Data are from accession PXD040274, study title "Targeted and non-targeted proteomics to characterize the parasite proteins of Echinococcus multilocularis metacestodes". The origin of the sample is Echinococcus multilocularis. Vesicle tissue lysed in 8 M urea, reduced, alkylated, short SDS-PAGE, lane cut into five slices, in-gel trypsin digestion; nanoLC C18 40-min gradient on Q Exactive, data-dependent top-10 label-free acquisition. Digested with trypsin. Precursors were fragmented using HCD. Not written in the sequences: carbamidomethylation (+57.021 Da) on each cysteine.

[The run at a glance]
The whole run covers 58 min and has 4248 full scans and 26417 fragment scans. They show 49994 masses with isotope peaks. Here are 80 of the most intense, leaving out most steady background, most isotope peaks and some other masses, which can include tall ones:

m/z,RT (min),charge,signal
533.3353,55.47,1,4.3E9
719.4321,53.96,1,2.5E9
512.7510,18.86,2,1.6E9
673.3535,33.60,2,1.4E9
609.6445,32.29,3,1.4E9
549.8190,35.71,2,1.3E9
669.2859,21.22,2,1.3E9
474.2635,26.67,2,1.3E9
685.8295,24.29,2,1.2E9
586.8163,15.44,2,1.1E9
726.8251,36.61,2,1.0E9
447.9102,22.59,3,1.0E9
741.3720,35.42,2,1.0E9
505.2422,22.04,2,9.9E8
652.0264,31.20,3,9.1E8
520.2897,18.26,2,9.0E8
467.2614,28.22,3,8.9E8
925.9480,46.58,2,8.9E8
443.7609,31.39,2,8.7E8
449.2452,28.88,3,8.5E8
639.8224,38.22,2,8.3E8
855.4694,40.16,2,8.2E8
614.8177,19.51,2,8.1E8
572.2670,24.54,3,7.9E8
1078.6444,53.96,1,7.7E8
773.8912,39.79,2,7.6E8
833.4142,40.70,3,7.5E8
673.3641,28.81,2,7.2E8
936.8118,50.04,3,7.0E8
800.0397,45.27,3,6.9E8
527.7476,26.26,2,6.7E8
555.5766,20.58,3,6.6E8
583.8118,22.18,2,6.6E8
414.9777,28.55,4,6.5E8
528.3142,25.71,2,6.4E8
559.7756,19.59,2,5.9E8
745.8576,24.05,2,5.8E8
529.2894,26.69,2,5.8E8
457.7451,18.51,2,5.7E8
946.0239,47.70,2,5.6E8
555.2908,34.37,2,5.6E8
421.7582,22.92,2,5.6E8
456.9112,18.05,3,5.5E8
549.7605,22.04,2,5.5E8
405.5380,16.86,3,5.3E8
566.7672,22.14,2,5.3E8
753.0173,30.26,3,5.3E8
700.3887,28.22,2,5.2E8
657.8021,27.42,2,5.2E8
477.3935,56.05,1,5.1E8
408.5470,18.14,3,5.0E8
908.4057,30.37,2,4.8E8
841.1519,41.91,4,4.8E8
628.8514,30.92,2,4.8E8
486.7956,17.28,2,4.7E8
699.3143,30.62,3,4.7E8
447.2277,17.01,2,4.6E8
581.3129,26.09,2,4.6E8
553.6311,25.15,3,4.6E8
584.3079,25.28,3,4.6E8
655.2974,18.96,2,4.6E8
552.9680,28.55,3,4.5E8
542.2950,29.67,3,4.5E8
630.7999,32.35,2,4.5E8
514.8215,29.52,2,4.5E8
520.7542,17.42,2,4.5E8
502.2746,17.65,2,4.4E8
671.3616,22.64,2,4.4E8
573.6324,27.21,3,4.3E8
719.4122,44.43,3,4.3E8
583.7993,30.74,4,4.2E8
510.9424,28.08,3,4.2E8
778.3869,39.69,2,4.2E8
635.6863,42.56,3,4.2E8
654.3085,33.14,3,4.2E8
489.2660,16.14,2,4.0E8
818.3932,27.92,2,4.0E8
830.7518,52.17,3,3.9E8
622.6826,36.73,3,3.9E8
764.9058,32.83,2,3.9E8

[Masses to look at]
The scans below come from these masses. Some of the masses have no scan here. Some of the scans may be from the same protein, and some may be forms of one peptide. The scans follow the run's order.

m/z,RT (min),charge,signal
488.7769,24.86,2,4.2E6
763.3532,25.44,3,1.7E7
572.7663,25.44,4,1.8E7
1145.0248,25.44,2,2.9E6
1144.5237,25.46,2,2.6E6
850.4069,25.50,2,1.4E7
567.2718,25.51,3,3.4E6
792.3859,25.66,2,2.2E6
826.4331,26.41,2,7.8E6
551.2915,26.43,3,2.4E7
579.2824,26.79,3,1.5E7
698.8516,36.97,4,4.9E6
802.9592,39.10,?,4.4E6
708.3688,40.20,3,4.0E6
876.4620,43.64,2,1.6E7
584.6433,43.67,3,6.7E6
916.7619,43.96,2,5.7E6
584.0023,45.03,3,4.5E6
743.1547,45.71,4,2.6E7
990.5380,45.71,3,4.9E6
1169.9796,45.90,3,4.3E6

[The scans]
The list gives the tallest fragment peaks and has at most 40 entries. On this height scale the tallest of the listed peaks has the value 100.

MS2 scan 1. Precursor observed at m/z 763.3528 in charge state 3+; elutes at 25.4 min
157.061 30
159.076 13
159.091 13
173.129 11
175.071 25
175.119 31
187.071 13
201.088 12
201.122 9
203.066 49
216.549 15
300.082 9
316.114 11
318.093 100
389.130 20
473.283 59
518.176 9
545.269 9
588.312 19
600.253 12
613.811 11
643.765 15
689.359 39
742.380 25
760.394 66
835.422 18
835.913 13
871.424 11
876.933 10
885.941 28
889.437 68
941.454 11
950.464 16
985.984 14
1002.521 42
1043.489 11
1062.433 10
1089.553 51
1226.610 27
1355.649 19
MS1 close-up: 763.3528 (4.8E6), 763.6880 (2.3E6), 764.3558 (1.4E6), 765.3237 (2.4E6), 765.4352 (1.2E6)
Explained peaks: 159.076 is internal DA-CO, 159.091 is immonium W, 173.129 is internal SL-CO, 175.071 is a2, 175.119 is y1, 187.071 is internal DA, 201.088 is internal AE, 201.122 is internal SL, 203.066 is b2, 300.082 is b3-H2O, 316.114 is internal DAE, 318.093 is b3, 389.130 is b4, 473.283 is y4, 518.176 is b5, 545.269 is internal ETWK, 588.312 is y5, 600.253 is b10 2+, 613.811 is y11 2+, 643.765 is b11 2+, 689.359 is y6, 742.380 is y13 2+, 760.394 is y7, 835.422 is y14 2+, 871.424 is y8-H2O, 876.933 is y15-H2O 2+, 885.941 is y15 2+, 889.437 is y8, 941.454 is y16-H2O 2+, 950.464 is y16 2+, 985.984 is y17 2+, 1002.521 is y9, 1043.489 is y18 2+, 1062.433 is b9, 1089.553 is y10, 1226.610 is y11, 1355.649 is y12
ID: SDDAETWKEHSLEATDQAVR 99%
Source protein: Ankyrin: unc (EmuJ_001107000, A0A068YJ55)

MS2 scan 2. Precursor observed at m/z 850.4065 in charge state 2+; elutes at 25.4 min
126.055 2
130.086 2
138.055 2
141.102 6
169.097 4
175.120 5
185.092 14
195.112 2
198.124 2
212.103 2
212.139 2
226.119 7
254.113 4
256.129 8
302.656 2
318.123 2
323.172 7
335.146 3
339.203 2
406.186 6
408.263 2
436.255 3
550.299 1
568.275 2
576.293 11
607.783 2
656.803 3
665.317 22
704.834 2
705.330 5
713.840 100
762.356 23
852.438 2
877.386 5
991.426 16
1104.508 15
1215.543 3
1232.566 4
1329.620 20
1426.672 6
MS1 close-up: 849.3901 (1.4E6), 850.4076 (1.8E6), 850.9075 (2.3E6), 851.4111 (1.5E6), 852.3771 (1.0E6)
Explained peaks: 141.102 is internal AP-CO, 169.097 is internal AP, 175.120 is y1, 185.092 is b2-H2O, 195.112 is internal PP, 198.124 is internal PQ-CO, 226.119 is internal PQ, 256.129 is b3-H2O, 318.123 is y2-NH3, 323.172 is internal PPQ, 335.146 is y2, 339.203 is internal PQL, 406.186 is y3, 436.255 is internal PPQL, 550.299 is internal PPQLN, 568.275 is internal PQLND, 576.293 is y5, 607.783 is y11-H2O 2+, 656.803 is y12-NH3 2+, 665.317 is y12 2+, 704.834 is y13-H2O 2+, 705.330 is y6, 713.840 is y13 2+, 762.356 is y7, 877.386 is y8, 991.426 is y9, 1104.508 is y10, 1215.543 is y11-NH3, 1232.566 is y11, 1329.620 is y12, 1426.672 is y13
ID: TTAPPQLNDGEGLACR 99%
Source protein: Ankyrin: unc (EmuJ_001107000, A0A068YJ55)

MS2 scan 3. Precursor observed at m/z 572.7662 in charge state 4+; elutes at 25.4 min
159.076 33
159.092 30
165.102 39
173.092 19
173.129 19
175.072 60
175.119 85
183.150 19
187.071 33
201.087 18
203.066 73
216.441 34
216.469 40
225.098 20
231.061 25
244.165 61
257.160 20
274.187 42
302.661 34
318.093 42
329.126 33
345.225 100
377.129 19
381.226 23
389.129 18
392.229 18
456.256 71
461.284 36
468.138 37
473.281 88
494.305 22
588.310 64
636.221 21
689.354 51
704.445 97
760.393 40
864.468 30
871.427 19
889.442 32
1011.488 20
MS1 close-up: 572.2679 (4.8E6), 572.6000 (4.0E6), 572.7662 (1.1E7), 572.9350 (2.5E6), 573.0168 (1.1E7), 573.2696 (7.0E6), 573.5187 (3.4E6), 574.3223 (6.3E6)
Same neutral mass as scan 1, at another charge and at about the same time. Shared peaks include scan 1's b3, b4, y1, y4, y5, y6, y7 and y8.
Explained peaks: 159.076 is internal DA-CO, 159.092 is immonium W, 173.092 is internal AT, 175.072 is a2, 175.119 is y1, 187.071 is internal DA, 201.087 is internal AE, 203.066 is b2, 225.098 is internal HS, 231.061 is internal DD, 257.160 is y2-NH3, 274.187 is y2, 318.093 is b3, 345.225 is y3, 389.129 is b4, 456.256 is y4-NH3, 473.281 is y4, 588.310 is y5, 689.354 is y6, 760.393 is y7, 871.427 is y8-H2O, 889.442 is y8
ID: SDDAETWKEHSLEATDQAVR 99%
Source protein: Ankyrin: unc (EmuJ_001107000, A0A068YJ55)
Probable co-eluting peptide: FCCPASQCPIIHPK, charge 3, m/z 572.27; its peaks: 244.165 is y2, 381.226 is y3, 468.138 is b3, 494.305 is y4, 704.445 is y6

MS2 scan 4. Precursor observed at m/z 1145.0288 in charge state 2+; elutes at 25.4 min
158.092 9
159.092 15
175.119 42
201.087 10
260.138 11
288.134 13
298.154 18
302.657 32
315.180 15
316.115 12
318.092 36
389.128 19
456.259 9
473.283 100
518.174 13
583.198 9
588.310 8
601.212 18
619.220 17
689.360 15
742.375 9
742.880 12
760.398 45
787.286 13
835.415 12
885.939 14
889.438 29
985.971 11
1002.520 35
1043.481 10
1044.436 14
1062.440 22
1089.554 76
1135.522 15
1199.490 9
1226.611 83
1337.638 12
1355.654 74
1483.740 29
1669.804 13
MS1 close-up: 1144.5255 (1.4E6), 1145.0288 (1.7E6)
Explained peaks: 158.092 is y1-NH3, 159.092 is immonium W, 175.119 is y1, 201.087 is internal AE, 260.138 is internal TW-CO, 288.134 is internal TW, 315.180 is internal WK, 316.115 is internal DAE, 318.092 is b3, 389.128 is b4, 456.259 is y4-NH3, 473.283 is y4, 518.174 is b5, 588.310 is y5, 601.212 is b6-H2O, 619.220 is b6, 689.360 is y6, 742.375 is y13 2+, 742.880 is y13 2+ isotope, 760.398 is y7, 787.286 is b7-H2O, 835.415 is y14 2+, 885.939 is y15 2+, 889.438 is y8, 985.971 is y17 2+, 1002.520 is y9, 1043.481 is y18 2+, 1044.436 is b9-H2O, 1062.440 is b9, 1089.554 is y10, 1135.522 is precursor-H2O 2+, 1199.490 is b10, 1226.611 is y11, 1337.638 is y12-H2O, 1355.654 is y12, 1483.740 is y13, 1669.804 is y14
ID: SDDAETWKEHSLEATDQAVR selected as M+1 99%
Source protein: Ankyrin: unc (EmuJ_001107000, A0A068YJ55)

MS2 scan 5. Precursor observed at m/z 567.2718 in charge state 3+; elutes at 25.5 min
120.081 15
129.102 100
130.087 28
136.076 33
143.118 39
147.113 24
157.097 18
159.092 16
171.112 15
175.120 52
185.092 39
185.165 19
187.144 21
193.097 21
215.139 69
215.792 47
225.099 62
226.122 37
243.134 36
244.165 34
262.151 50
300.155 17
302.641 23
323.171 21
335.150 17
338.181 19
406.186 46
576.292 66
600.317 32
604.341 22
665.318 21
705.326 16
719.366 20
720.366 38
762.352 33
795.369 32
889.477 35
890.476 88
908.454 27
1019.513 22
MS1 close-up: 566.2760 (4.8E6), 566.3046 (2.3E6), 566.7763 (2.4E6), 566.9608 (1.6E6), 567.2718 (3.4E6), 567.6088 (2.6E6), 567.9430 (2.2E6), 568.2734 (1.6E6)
Same neutral mass as scan 2, in a different charge state and at about the same time. The peaks in common include that scan's y1, y2, y3, y5, y6, y7 and y12 2+.
Explained peaks: 175.120 is y1, 185.092 is b2-H2O, 323.171 is internal PPQ, 335.150 is y2, 406.186 is y3, 576.292 is y5, 665.318 is y12 2+, 705.326 is y6, 762.352 is y7
ID: TTAPPQLNDGEGLACR 90%
Source protein: Ankyrin: unc (EmuJ_001107000, A0A068YJ55)
Probable co-eluting peptide: LEGLDSQLTR, charge 2, m/z 566.30; its peaks: 243.134 is b2, 300.155 is b3, 604.341 is y5, 719.366 is y6, 889.477 is y8

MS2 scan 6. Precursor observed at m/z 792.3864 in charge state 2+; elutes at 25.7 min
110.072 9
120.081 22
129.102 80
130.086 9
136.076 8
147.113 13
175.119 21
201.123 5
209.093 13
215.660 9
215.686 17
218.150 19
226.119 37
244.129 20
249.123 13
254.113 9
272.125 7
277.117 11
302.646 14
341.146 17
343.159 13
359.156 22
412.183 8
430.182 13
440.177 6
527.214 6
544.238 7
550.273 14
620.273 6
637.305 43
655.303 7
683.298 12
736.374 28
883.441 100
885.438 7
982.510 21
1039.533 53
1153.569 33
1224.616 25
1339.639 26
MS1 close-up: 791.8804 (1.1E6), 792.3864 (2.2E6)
Explained peaks: 120.081 is immonium F, 175.119 is y1, 226.119 is b2-H2O, 244.129 is b2, 341.146 is b3-H2O, 359.156 is b3, 412.183 is b4-H2O, 527.214 is b5-NH3, 544.238 is b5, 550.273 is y5, 620.273 is y6-NH3, 637.305 is y6, 683.298 is b7-NH3, 736.374 is y7, 883.441 is y8, 982.510 is y9, 1039.533 is y10, 1153.569 is y11, 1224.616 is y12, 1339.639 is y13
ID: DKDANGVFVSGNGFR selected as M+1 99%
Source protein: Ankyrin: unc (EmuJ_001107000, A0A068YJ55)

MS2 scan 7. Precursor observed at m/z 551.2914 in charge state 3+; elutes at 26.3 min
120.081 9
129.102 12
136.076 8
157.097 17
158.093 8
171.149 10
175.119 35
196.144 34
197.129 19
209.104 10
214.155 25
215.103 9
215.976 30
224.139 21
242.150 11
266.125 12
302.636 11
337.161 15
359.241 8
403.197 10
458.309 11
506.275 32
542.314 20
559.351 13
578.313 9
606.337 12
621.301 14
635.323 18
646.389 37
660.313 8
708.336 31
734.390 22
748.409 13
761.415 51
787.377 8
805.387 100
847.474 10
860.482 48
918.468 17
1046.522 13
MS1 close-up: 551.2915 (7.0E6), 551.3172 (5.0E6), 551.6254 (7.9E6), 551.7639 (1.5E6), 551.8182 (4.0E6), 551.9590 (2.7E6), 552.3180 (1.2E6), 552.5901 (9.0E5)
Explained peaks: 129.102 is a2, 157.097 is b2, 158.093 is y1-NH3, 175.119 is y1, 209.104 is internal AH, 266.125 is internal HQ, 337.161 is internal QAH, 403.197 is y7 2+, 506.275 is y4, 606.337 is b6, 621.301 is y5, 708.336 is y6, 734.390 is b7, 787.377 is y7-H2O, 805.387 is y7, 847.474 is b8, 918.468 is y8, 1046.522 is y9
ID: VGLQAHQIPSDMVTR 99%
Source protein: Ankyrin: unc (EmuJ_001107000, A0A068YJ55)
Probable co-eluting peptide: QLVDSTVALR, charge 2, m/z 551.32; its peaks: 242.150 is b2, 359.241 is y3, 458.309 is y4, 646.389 is y6, 761.415 is y7, 860.482 is y8

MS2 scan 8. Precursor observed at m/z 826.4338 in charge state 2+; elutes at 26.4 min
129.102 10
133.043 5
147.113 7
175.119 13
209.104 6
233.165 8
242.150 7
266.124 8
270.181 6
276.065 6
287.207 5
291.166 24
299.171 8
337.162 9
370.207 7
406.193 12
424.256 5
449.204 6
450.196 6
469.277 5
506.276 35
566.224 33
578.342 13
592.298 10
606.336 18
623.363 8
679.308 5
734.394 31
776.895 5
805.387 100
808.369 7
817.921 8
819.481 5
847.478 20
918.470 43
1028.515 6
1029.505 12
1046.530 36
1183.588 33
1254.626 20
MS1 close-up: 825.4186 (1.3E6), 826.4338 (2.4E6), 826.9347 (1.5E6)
Same neutral mass as scan 7, at another charge and at about the same time. The peaks in common include scan 7's b6, b7, b8, y1, y4, y7, y8 and y9.
Explained peaks: 129.102 is a2, 175.119 is y1, 209.104 is internal AH, 242.150 is internal LQ, 266.124 is internal HQ, 270.181 is b3, 299.171 is internal GLQ, 337.162 is internal QAH, 370.207 is internal GLQA, 469.277 is b5, 506.276 is y4, 578.342 is a6, 592.298 is y10 2+, 606.336 is b6, 734.394 is b7, 776.895 is y14 2+, 805.387 is y7, 817.921 is precursor-NH3 2+, 819.481 is a8, 847.478 is b8, 918.470 is y8, 1028.515 is y9-H2O, 1029.505 is y9-NH3, 1046.530 is y9, 1183.588 is y10, 1254.626 is y11
ID: VGLQAHQIPSDMVTR 99%
Source protein: Ankyrin: unc (EmuJ_001107000, A0A068YJ55)

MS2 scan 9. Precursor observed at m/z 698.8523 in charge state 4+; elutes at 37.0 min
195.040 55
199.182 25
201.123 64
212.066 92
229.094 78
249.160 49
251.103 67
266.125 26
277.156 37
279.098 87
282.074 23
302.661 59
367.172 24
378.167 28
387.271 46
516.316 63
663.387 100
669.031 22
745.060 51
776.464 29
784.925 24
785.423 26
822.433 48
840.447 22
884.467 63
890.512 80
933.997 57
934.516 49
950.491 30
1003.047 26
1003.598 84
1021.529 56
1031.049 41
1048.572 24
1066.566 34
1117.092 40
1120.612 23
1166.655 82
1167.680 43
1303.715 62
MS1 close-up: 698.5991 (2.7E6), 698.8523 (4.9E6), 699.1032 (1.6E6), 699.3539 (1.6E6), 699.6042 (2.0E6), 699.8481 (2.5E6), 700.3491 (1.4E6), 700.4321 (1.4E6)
Explained peaks: 212.066 is b2-NH3, 229.094 is b2, 249.160 is internal YL-CO, 266.125 is internal QH, 277.156 is internal YL, 367.172 is internal TAGH, 387.271 is y3, 516.316 is y4, 663.387 is y5, 745.060 is y19 3+, 776.464 is y6, 784.925 is y12 2+, 785.423 is y12 2+ isotope, 840.447 is y13-NH3 2+, 884.467 is y14 2+, 890.512 is y7, 933.997 is y15 2+, 1003.598 is y8, 1031.049 is y17 2+, 1066.566 is y18 2+, 1117.092 is y19 2+, 1166.655 is y9, 1303.715 is y10
ID: NNSGWTAGHVAQHQHYLNIFEVLR selected as M+1 99%
Source protein: Ankyrin: unc (EmuJ_001107000, A0A068YJ55)

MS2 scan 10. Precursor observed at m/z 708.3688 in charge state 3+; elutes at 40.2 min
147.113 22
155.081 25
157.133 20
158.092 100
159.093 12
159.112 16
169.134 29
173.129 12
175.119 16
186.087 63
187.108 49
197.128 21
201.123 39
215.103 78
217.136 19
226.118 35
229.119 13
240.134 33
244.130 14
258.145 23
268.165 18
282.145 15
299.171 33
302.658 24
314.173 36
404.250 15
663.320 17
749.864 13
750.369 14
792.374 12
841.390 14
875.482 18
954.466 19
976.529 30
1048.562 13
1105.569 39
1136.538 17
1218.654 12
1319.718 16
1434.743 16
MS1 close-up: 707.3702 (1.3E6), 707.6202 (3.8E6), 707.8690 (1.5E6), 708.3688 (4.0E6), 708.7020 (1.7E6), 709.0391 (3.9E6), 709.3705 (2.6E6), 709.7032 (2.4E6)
Explained peaks: 147.113 is y1, 158.092 is a2, 159.093 is a2 isotope, 186.087 is b2, 226.118 is internal GSV-H2O, 244.130 is internal GSV, 258.145 is y2-H2O, 282.145 is b3-NH3, 299.171 is b3, 404.250 is y3, 875.482 is y7, 976.529 is y8, 1105.569 is y9, 1218.654 is y10, 1434.743 is y12
ID: NALGSVFDTLETTEQLKEK 99%
Source protein: Ankyrin: unc (EmuJ_001107000, A0A068YJ55)

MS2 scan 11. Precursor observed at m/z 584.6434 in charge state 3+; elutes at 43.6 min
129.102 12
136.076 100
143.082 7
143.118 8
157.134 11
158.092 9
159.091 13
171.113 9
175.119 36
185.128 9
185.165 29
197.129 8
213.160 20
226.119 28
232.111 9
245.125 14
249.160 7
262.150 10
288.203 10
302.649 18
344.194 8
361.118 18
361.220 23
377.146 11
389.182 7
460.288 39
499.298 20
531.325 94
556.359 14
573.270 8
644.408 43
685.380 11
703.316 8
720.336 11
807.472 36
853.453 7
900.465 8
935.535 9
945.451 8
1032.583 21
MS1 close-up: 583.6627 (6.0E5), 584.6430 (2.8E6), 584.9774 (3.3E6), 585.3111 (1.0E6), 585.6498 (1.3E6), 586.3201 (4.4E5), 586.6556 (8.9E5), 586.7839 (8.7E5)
Explained peaks: 136.076 is immonium Y, 143.118 is internal AV-CO, 157.134 is internal LA-CO, 158.092 is y1-NH3, 171.113 is internal AV, 175.119 is y1, 185.128 is internal LA, 185.165 is a2, 213.160 is b2, 226.119 is internal PQ, 245.125 is y2-NH3, 262.150 is y2, 361.118 is internal MND, 361.220 is y3, 377.146 is internal NDF, 389.182 is internal PQY, 460.288 is y4, 531.325 is y5, 573.270 is b5, 644.408 is y6, 703.316 is b6-NH3, 720.336 is b6, 807.472 is y7, 935.535 is y8, 945.451 is b8, 1032.583 is y9
ID: VLMNDFPQYLAVVSR 99%
Source protein: Ankyrin: unc (EmuJ_001107000, A0A068YJ55)

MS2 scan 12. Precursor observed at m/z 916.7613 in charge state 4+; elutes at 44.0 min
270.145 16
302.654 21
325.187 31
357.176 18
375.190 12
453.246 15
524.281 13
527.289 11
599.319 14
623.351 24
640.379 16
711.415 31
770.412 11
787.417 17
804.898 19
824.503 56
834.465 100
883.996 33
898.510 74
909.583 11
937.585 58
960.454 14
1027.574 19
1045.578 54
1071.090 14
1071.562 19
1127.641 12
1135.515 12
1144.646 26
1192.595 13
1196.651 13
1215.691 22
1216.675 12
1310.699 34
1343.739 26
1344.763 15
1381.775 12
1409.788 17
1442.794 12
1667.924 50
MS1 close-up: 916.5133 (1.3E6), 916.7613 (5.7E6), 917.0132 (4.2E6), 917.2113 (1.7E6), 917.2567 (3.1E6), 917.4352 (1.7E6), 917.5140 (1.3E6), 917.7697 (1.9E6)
Explained peaks: 325.187 is internal VPQ, 375.190 is internal SSTV, 453.246 is internal PQVQ, 524.281 is internal PQVQA, 527.289 is b4, 623.351 is b5-NH3, 640.379 is b5, 711.415 is b6, 824.503 is b7, 834.465 is y15 2+, 883.996 is y16 2+, 898.510 is y8, 909.583 is a8, 937.585 is b8, 1027.574 is y19 2+, 1045.578 is y9, 1071.090 is y20 2+, 1127.641 is y21 2+, 1144.646 is y10, 1196.651 is b11, 1215.691 is y11, 1310.699 is b13, 1343.739 is y12, 1381.775 is a14, 1409.788 is b14, 1442.794 is y13, 1667.924 is y15
ID: LRQEIALIGSDGGVLSSTVVPQVQAVFPEGALQKR selected as M+1 99%
Source protein: Ankyrin: unc (EmuJ_001107000, A0A068YJ55)

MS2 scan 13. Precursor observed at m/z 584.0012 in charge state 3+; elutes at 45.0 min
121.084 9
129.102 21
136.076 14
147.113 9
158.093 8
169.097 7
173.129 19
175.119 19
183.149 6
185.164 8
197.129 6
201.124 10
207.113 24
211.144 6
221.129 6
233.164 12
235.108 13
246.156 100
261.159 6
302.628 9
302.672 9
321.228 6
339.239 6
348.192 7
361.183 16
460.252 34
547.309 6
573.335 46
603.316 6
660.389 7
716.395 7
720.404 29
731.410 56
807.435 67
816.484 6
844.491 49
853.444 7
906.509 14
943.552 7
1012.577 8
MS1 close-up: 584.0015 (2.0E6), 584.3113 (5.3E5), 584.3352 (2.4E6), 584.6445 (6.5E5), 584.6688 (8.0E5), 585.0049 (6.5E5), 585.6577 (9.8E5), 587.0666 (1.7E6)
Explained peaks: 158.093 is y1-NH3, 175.119 is y1, 183.149 is internal PI-CO, 207.113 is internal SF-CO, 211.144 is internal PI, 233.164 is internal FL-CO, 235.108 is internal SF, 246.156 is y2, 261.159 is internal FL, 321.228 is b3-H2O, 339.239 is b3, 348.192 is internal SFL, 361.183 is y3, 460.252 is y4, 573.335 is y5, 603.316 is internal PITSGF, 720.404 is y6, 731.410 is b7, 807.435 is y7, 844.491 is b8, 906.509 is y8, 943.552 is b9, 1012.577 is b10-H2O
ID: KPITSGFLVSFLVDAR 99%
Source protein: Ankyrin: unc (EmuJ_001107000, A0A068YJ55)

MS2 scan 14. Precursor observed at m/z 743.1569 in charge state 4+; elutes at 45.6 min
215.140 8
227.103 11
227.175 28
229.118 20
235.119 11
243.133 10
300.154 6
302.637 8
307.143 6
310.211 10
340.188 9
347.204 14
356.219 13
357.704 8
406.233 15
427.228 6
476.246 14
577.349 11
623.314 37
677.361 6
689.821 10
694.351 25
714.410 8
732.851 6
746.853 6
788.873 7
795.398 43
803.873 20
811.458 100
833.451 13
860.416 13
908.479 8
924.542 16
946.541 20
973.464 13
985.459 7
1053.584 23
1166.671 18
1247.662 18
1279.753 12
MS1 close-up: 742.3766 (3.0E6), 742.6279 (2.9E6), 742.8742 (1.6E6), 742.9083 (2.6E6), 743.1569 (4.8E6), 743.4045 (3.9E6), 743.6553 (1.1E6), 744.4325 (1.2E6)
Explained peaks: 227.175 is b2, 300.154 is internal ELG, 310.211 is internal PVL, 340.188 is internal EIP, 356.219 is b3, 357.704 is y6 2+, 406.233 is y7 2+, 577.349 is y5, 714.410 is y6, 811.458 is y7, 924.542 is y8, 1053.584 is y9, 1166.671 is y10, 1279.753 is y11
ID: IIELGPHPCQFNSPVLLEIPHFAALR selected as M+1 85%
Source protein: Ankyrin: unc (EmuJ_001107000, A0A068YJ55)

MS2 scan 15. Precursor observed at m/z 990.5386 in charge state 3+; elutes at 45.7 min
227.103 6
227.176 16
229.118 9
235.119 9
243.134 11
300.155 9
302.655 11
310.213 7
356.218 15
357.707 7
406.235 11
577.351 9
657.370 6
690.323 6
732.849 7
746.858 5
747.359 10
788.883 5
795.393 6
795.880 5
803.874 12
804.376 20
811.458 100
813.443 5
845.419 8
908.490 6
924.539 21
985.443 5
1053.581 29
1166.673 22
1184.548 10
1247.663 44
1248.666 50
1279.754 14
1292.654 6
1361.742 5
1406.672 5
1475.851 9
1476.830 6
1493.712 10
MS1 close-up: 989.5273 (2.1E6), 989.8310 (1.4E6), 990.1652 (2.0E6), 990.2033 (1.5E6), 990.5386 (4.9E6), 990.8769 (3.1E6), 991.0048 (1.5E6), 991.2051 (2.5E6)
Explained peaks: 227.176 is b2, 235.119 is internal PH, 243.134 is internal IE, 300.155 is internal ELG, 310.213 is internal PVL, 356.218 is b3, 357.707 is y6 2+, 406.235 is y7 2+, 577.351 is y5, 747.359 is b13 2+, 795.880 is b14 2+, 811.458 is y7, 845.419 is b15 2+, 924.539 is y8, 1053.581 is y9, 1166.673 is y10, 1279.754 is y11, 1292.654 is b11, 1406.672 is b12, 1475.851 is y13, 1493.712 is b13
ID: IIELGPHPCQFNSPVLLEIPHFAALR selected as M+1 99%
Source protein: Ankyrin: unc (EmuJ_001107000, A0A068YJ55)

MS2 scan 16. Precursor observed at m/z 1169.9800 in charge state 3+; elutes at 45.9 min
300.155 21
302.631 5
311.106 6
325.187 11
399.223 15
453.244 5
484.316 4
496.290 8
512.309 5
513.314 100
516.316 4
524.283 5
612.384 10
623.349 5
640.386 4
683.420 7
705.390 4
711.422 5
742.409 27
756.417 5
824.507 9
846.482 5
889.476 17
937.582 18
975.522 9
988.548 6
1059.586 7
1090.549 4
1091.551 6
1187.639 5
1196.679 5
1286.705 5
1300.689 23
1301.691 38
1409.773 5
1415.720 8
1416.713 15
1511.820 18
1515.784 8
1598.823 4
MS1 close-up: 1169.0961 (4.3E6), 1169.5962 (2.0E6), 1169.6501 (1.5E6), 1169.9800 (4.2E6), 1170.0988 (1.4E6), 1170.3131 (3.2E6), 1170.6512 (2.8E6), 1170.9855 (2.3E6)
Explained peaks: 325.187 is internal VPQ, 453.244 is internal PQVQ, 516.316 is y5, 524.283 is internal PQVQA, 612.384 is a5, 623.349 is b5-NH3, 640.386 is b5, 683.420 is a6, 705.390 is b14 2+, 711.422 is b6, 742.409 is y7, 756.417 is y14 2+, 824.507 is b7, 846.482 is y16-H2O 2+, 889.476 is y8, 937.582 is b8, 988.548 is y9, 1059.586 is y10, 1187.639 is y11, 1196.679 is b11, 1286.705 is y12, 1409.773 is b14, 1511.820 is y14
ID: LRQEIALIGSDGGVLSSTVVPQVQAVFPEGALQK selected as M+1 90%
Source protein: Ankyrin: unc (EmuJ_001107000, A0A068YJ55)

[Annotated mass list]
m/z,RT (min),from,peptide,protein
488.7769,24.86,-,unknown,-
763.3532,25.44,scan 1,SDDAETWKEHSLEATDQAVR,Ankyrin: unc (A0A068YJ55)
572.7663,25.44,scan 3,SDDAETWKEHSLEATDQAVR,Ankyrin: unc (A0A068YJ55)
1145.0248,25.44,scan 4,SDDAETWKEHSLEATDQAVR selected as M+1,Ankyrin: unc (A0A068YJ55)
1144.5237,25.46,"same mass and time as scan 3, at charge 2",SDDAETWKEHSLEATDQAVR,Ankyrin: unc (A0A068YJ55)
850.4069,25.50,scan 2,TTAPPQLNDGEGLACR,Ankyrin: unc (A0A068YJ55)
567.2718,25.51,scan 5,TTAPPQLNDGEGLACR,Ankyrin: unc (A0A068YJ55)
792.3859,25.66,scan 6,DKDANGVFVSGNGFR selected as M+1,Ankyrin: unc (A0A068YJ55)
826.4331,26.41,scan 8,VGLQAHQIPSDMVTR,Ankyrin: unc (A0A068YJ55)
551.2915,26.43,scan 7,VGLQAHQIPSDMVTR,Ankyrin: unc (A0A068YJ55)
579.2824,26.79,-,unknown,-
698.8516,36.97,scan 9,NNSGWTAGHVAQHQHYLNIFEVLR selected as M+1,Ankyrin: unc (A0A068YJ55)
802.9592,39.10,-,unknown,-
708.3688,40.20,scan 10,NALGSVFDTLETTEQLKEK,Ankyrin: unc (A0A068YJ55)
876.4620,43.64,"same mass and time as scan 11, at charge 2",VLMNDFPQYLAVVSR,Ankyrin: unc (A0A068YJ55)
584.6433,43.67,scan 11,VLMNDFPQYLAVVSR,Ankyrin: unc (A0A068YJ55)
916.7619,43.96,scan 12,LRQEIALIGSDGGVLSSTVVPQVQAVFPEGALQKR selected as M+1,Ankyrin: unc (A0A068YJ55)
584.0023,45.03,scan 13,KPITSGFLVSFLVDAR,Ankyrin: unc (A0A068YJ55)
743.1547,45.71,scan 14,IIELGPHPCQFNSPVLLEIPHFAALR selected as M+1,Ankyrin: unc (A0A068YJ55)
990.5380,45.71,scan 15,IIELGPHPCQFNSPVLLEIPHFAALR selected as M+1,Ankyrin: unc (A0A068YJ55)
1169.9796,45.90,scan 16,LRQEIALIGSDGGVLSSTVVPQVQAVFPEGALQK selected as M+1,Ankyrin: unc (A0A068YJ55)

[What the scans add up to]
- Scans 1, 2, 3, 4, 5, 6, 7, 8, 9, 10, 11, 12, 13, 14, 15 and 16: 11 peptides of Ankyrin: unc (EmuJ_001107000, A0A068YJ55). These scans cover residues 776-799, 955-969, 1015-1030, 1067-1108, 1119-1157, 1162-1211 and 1214-1228 of its 1934 residues.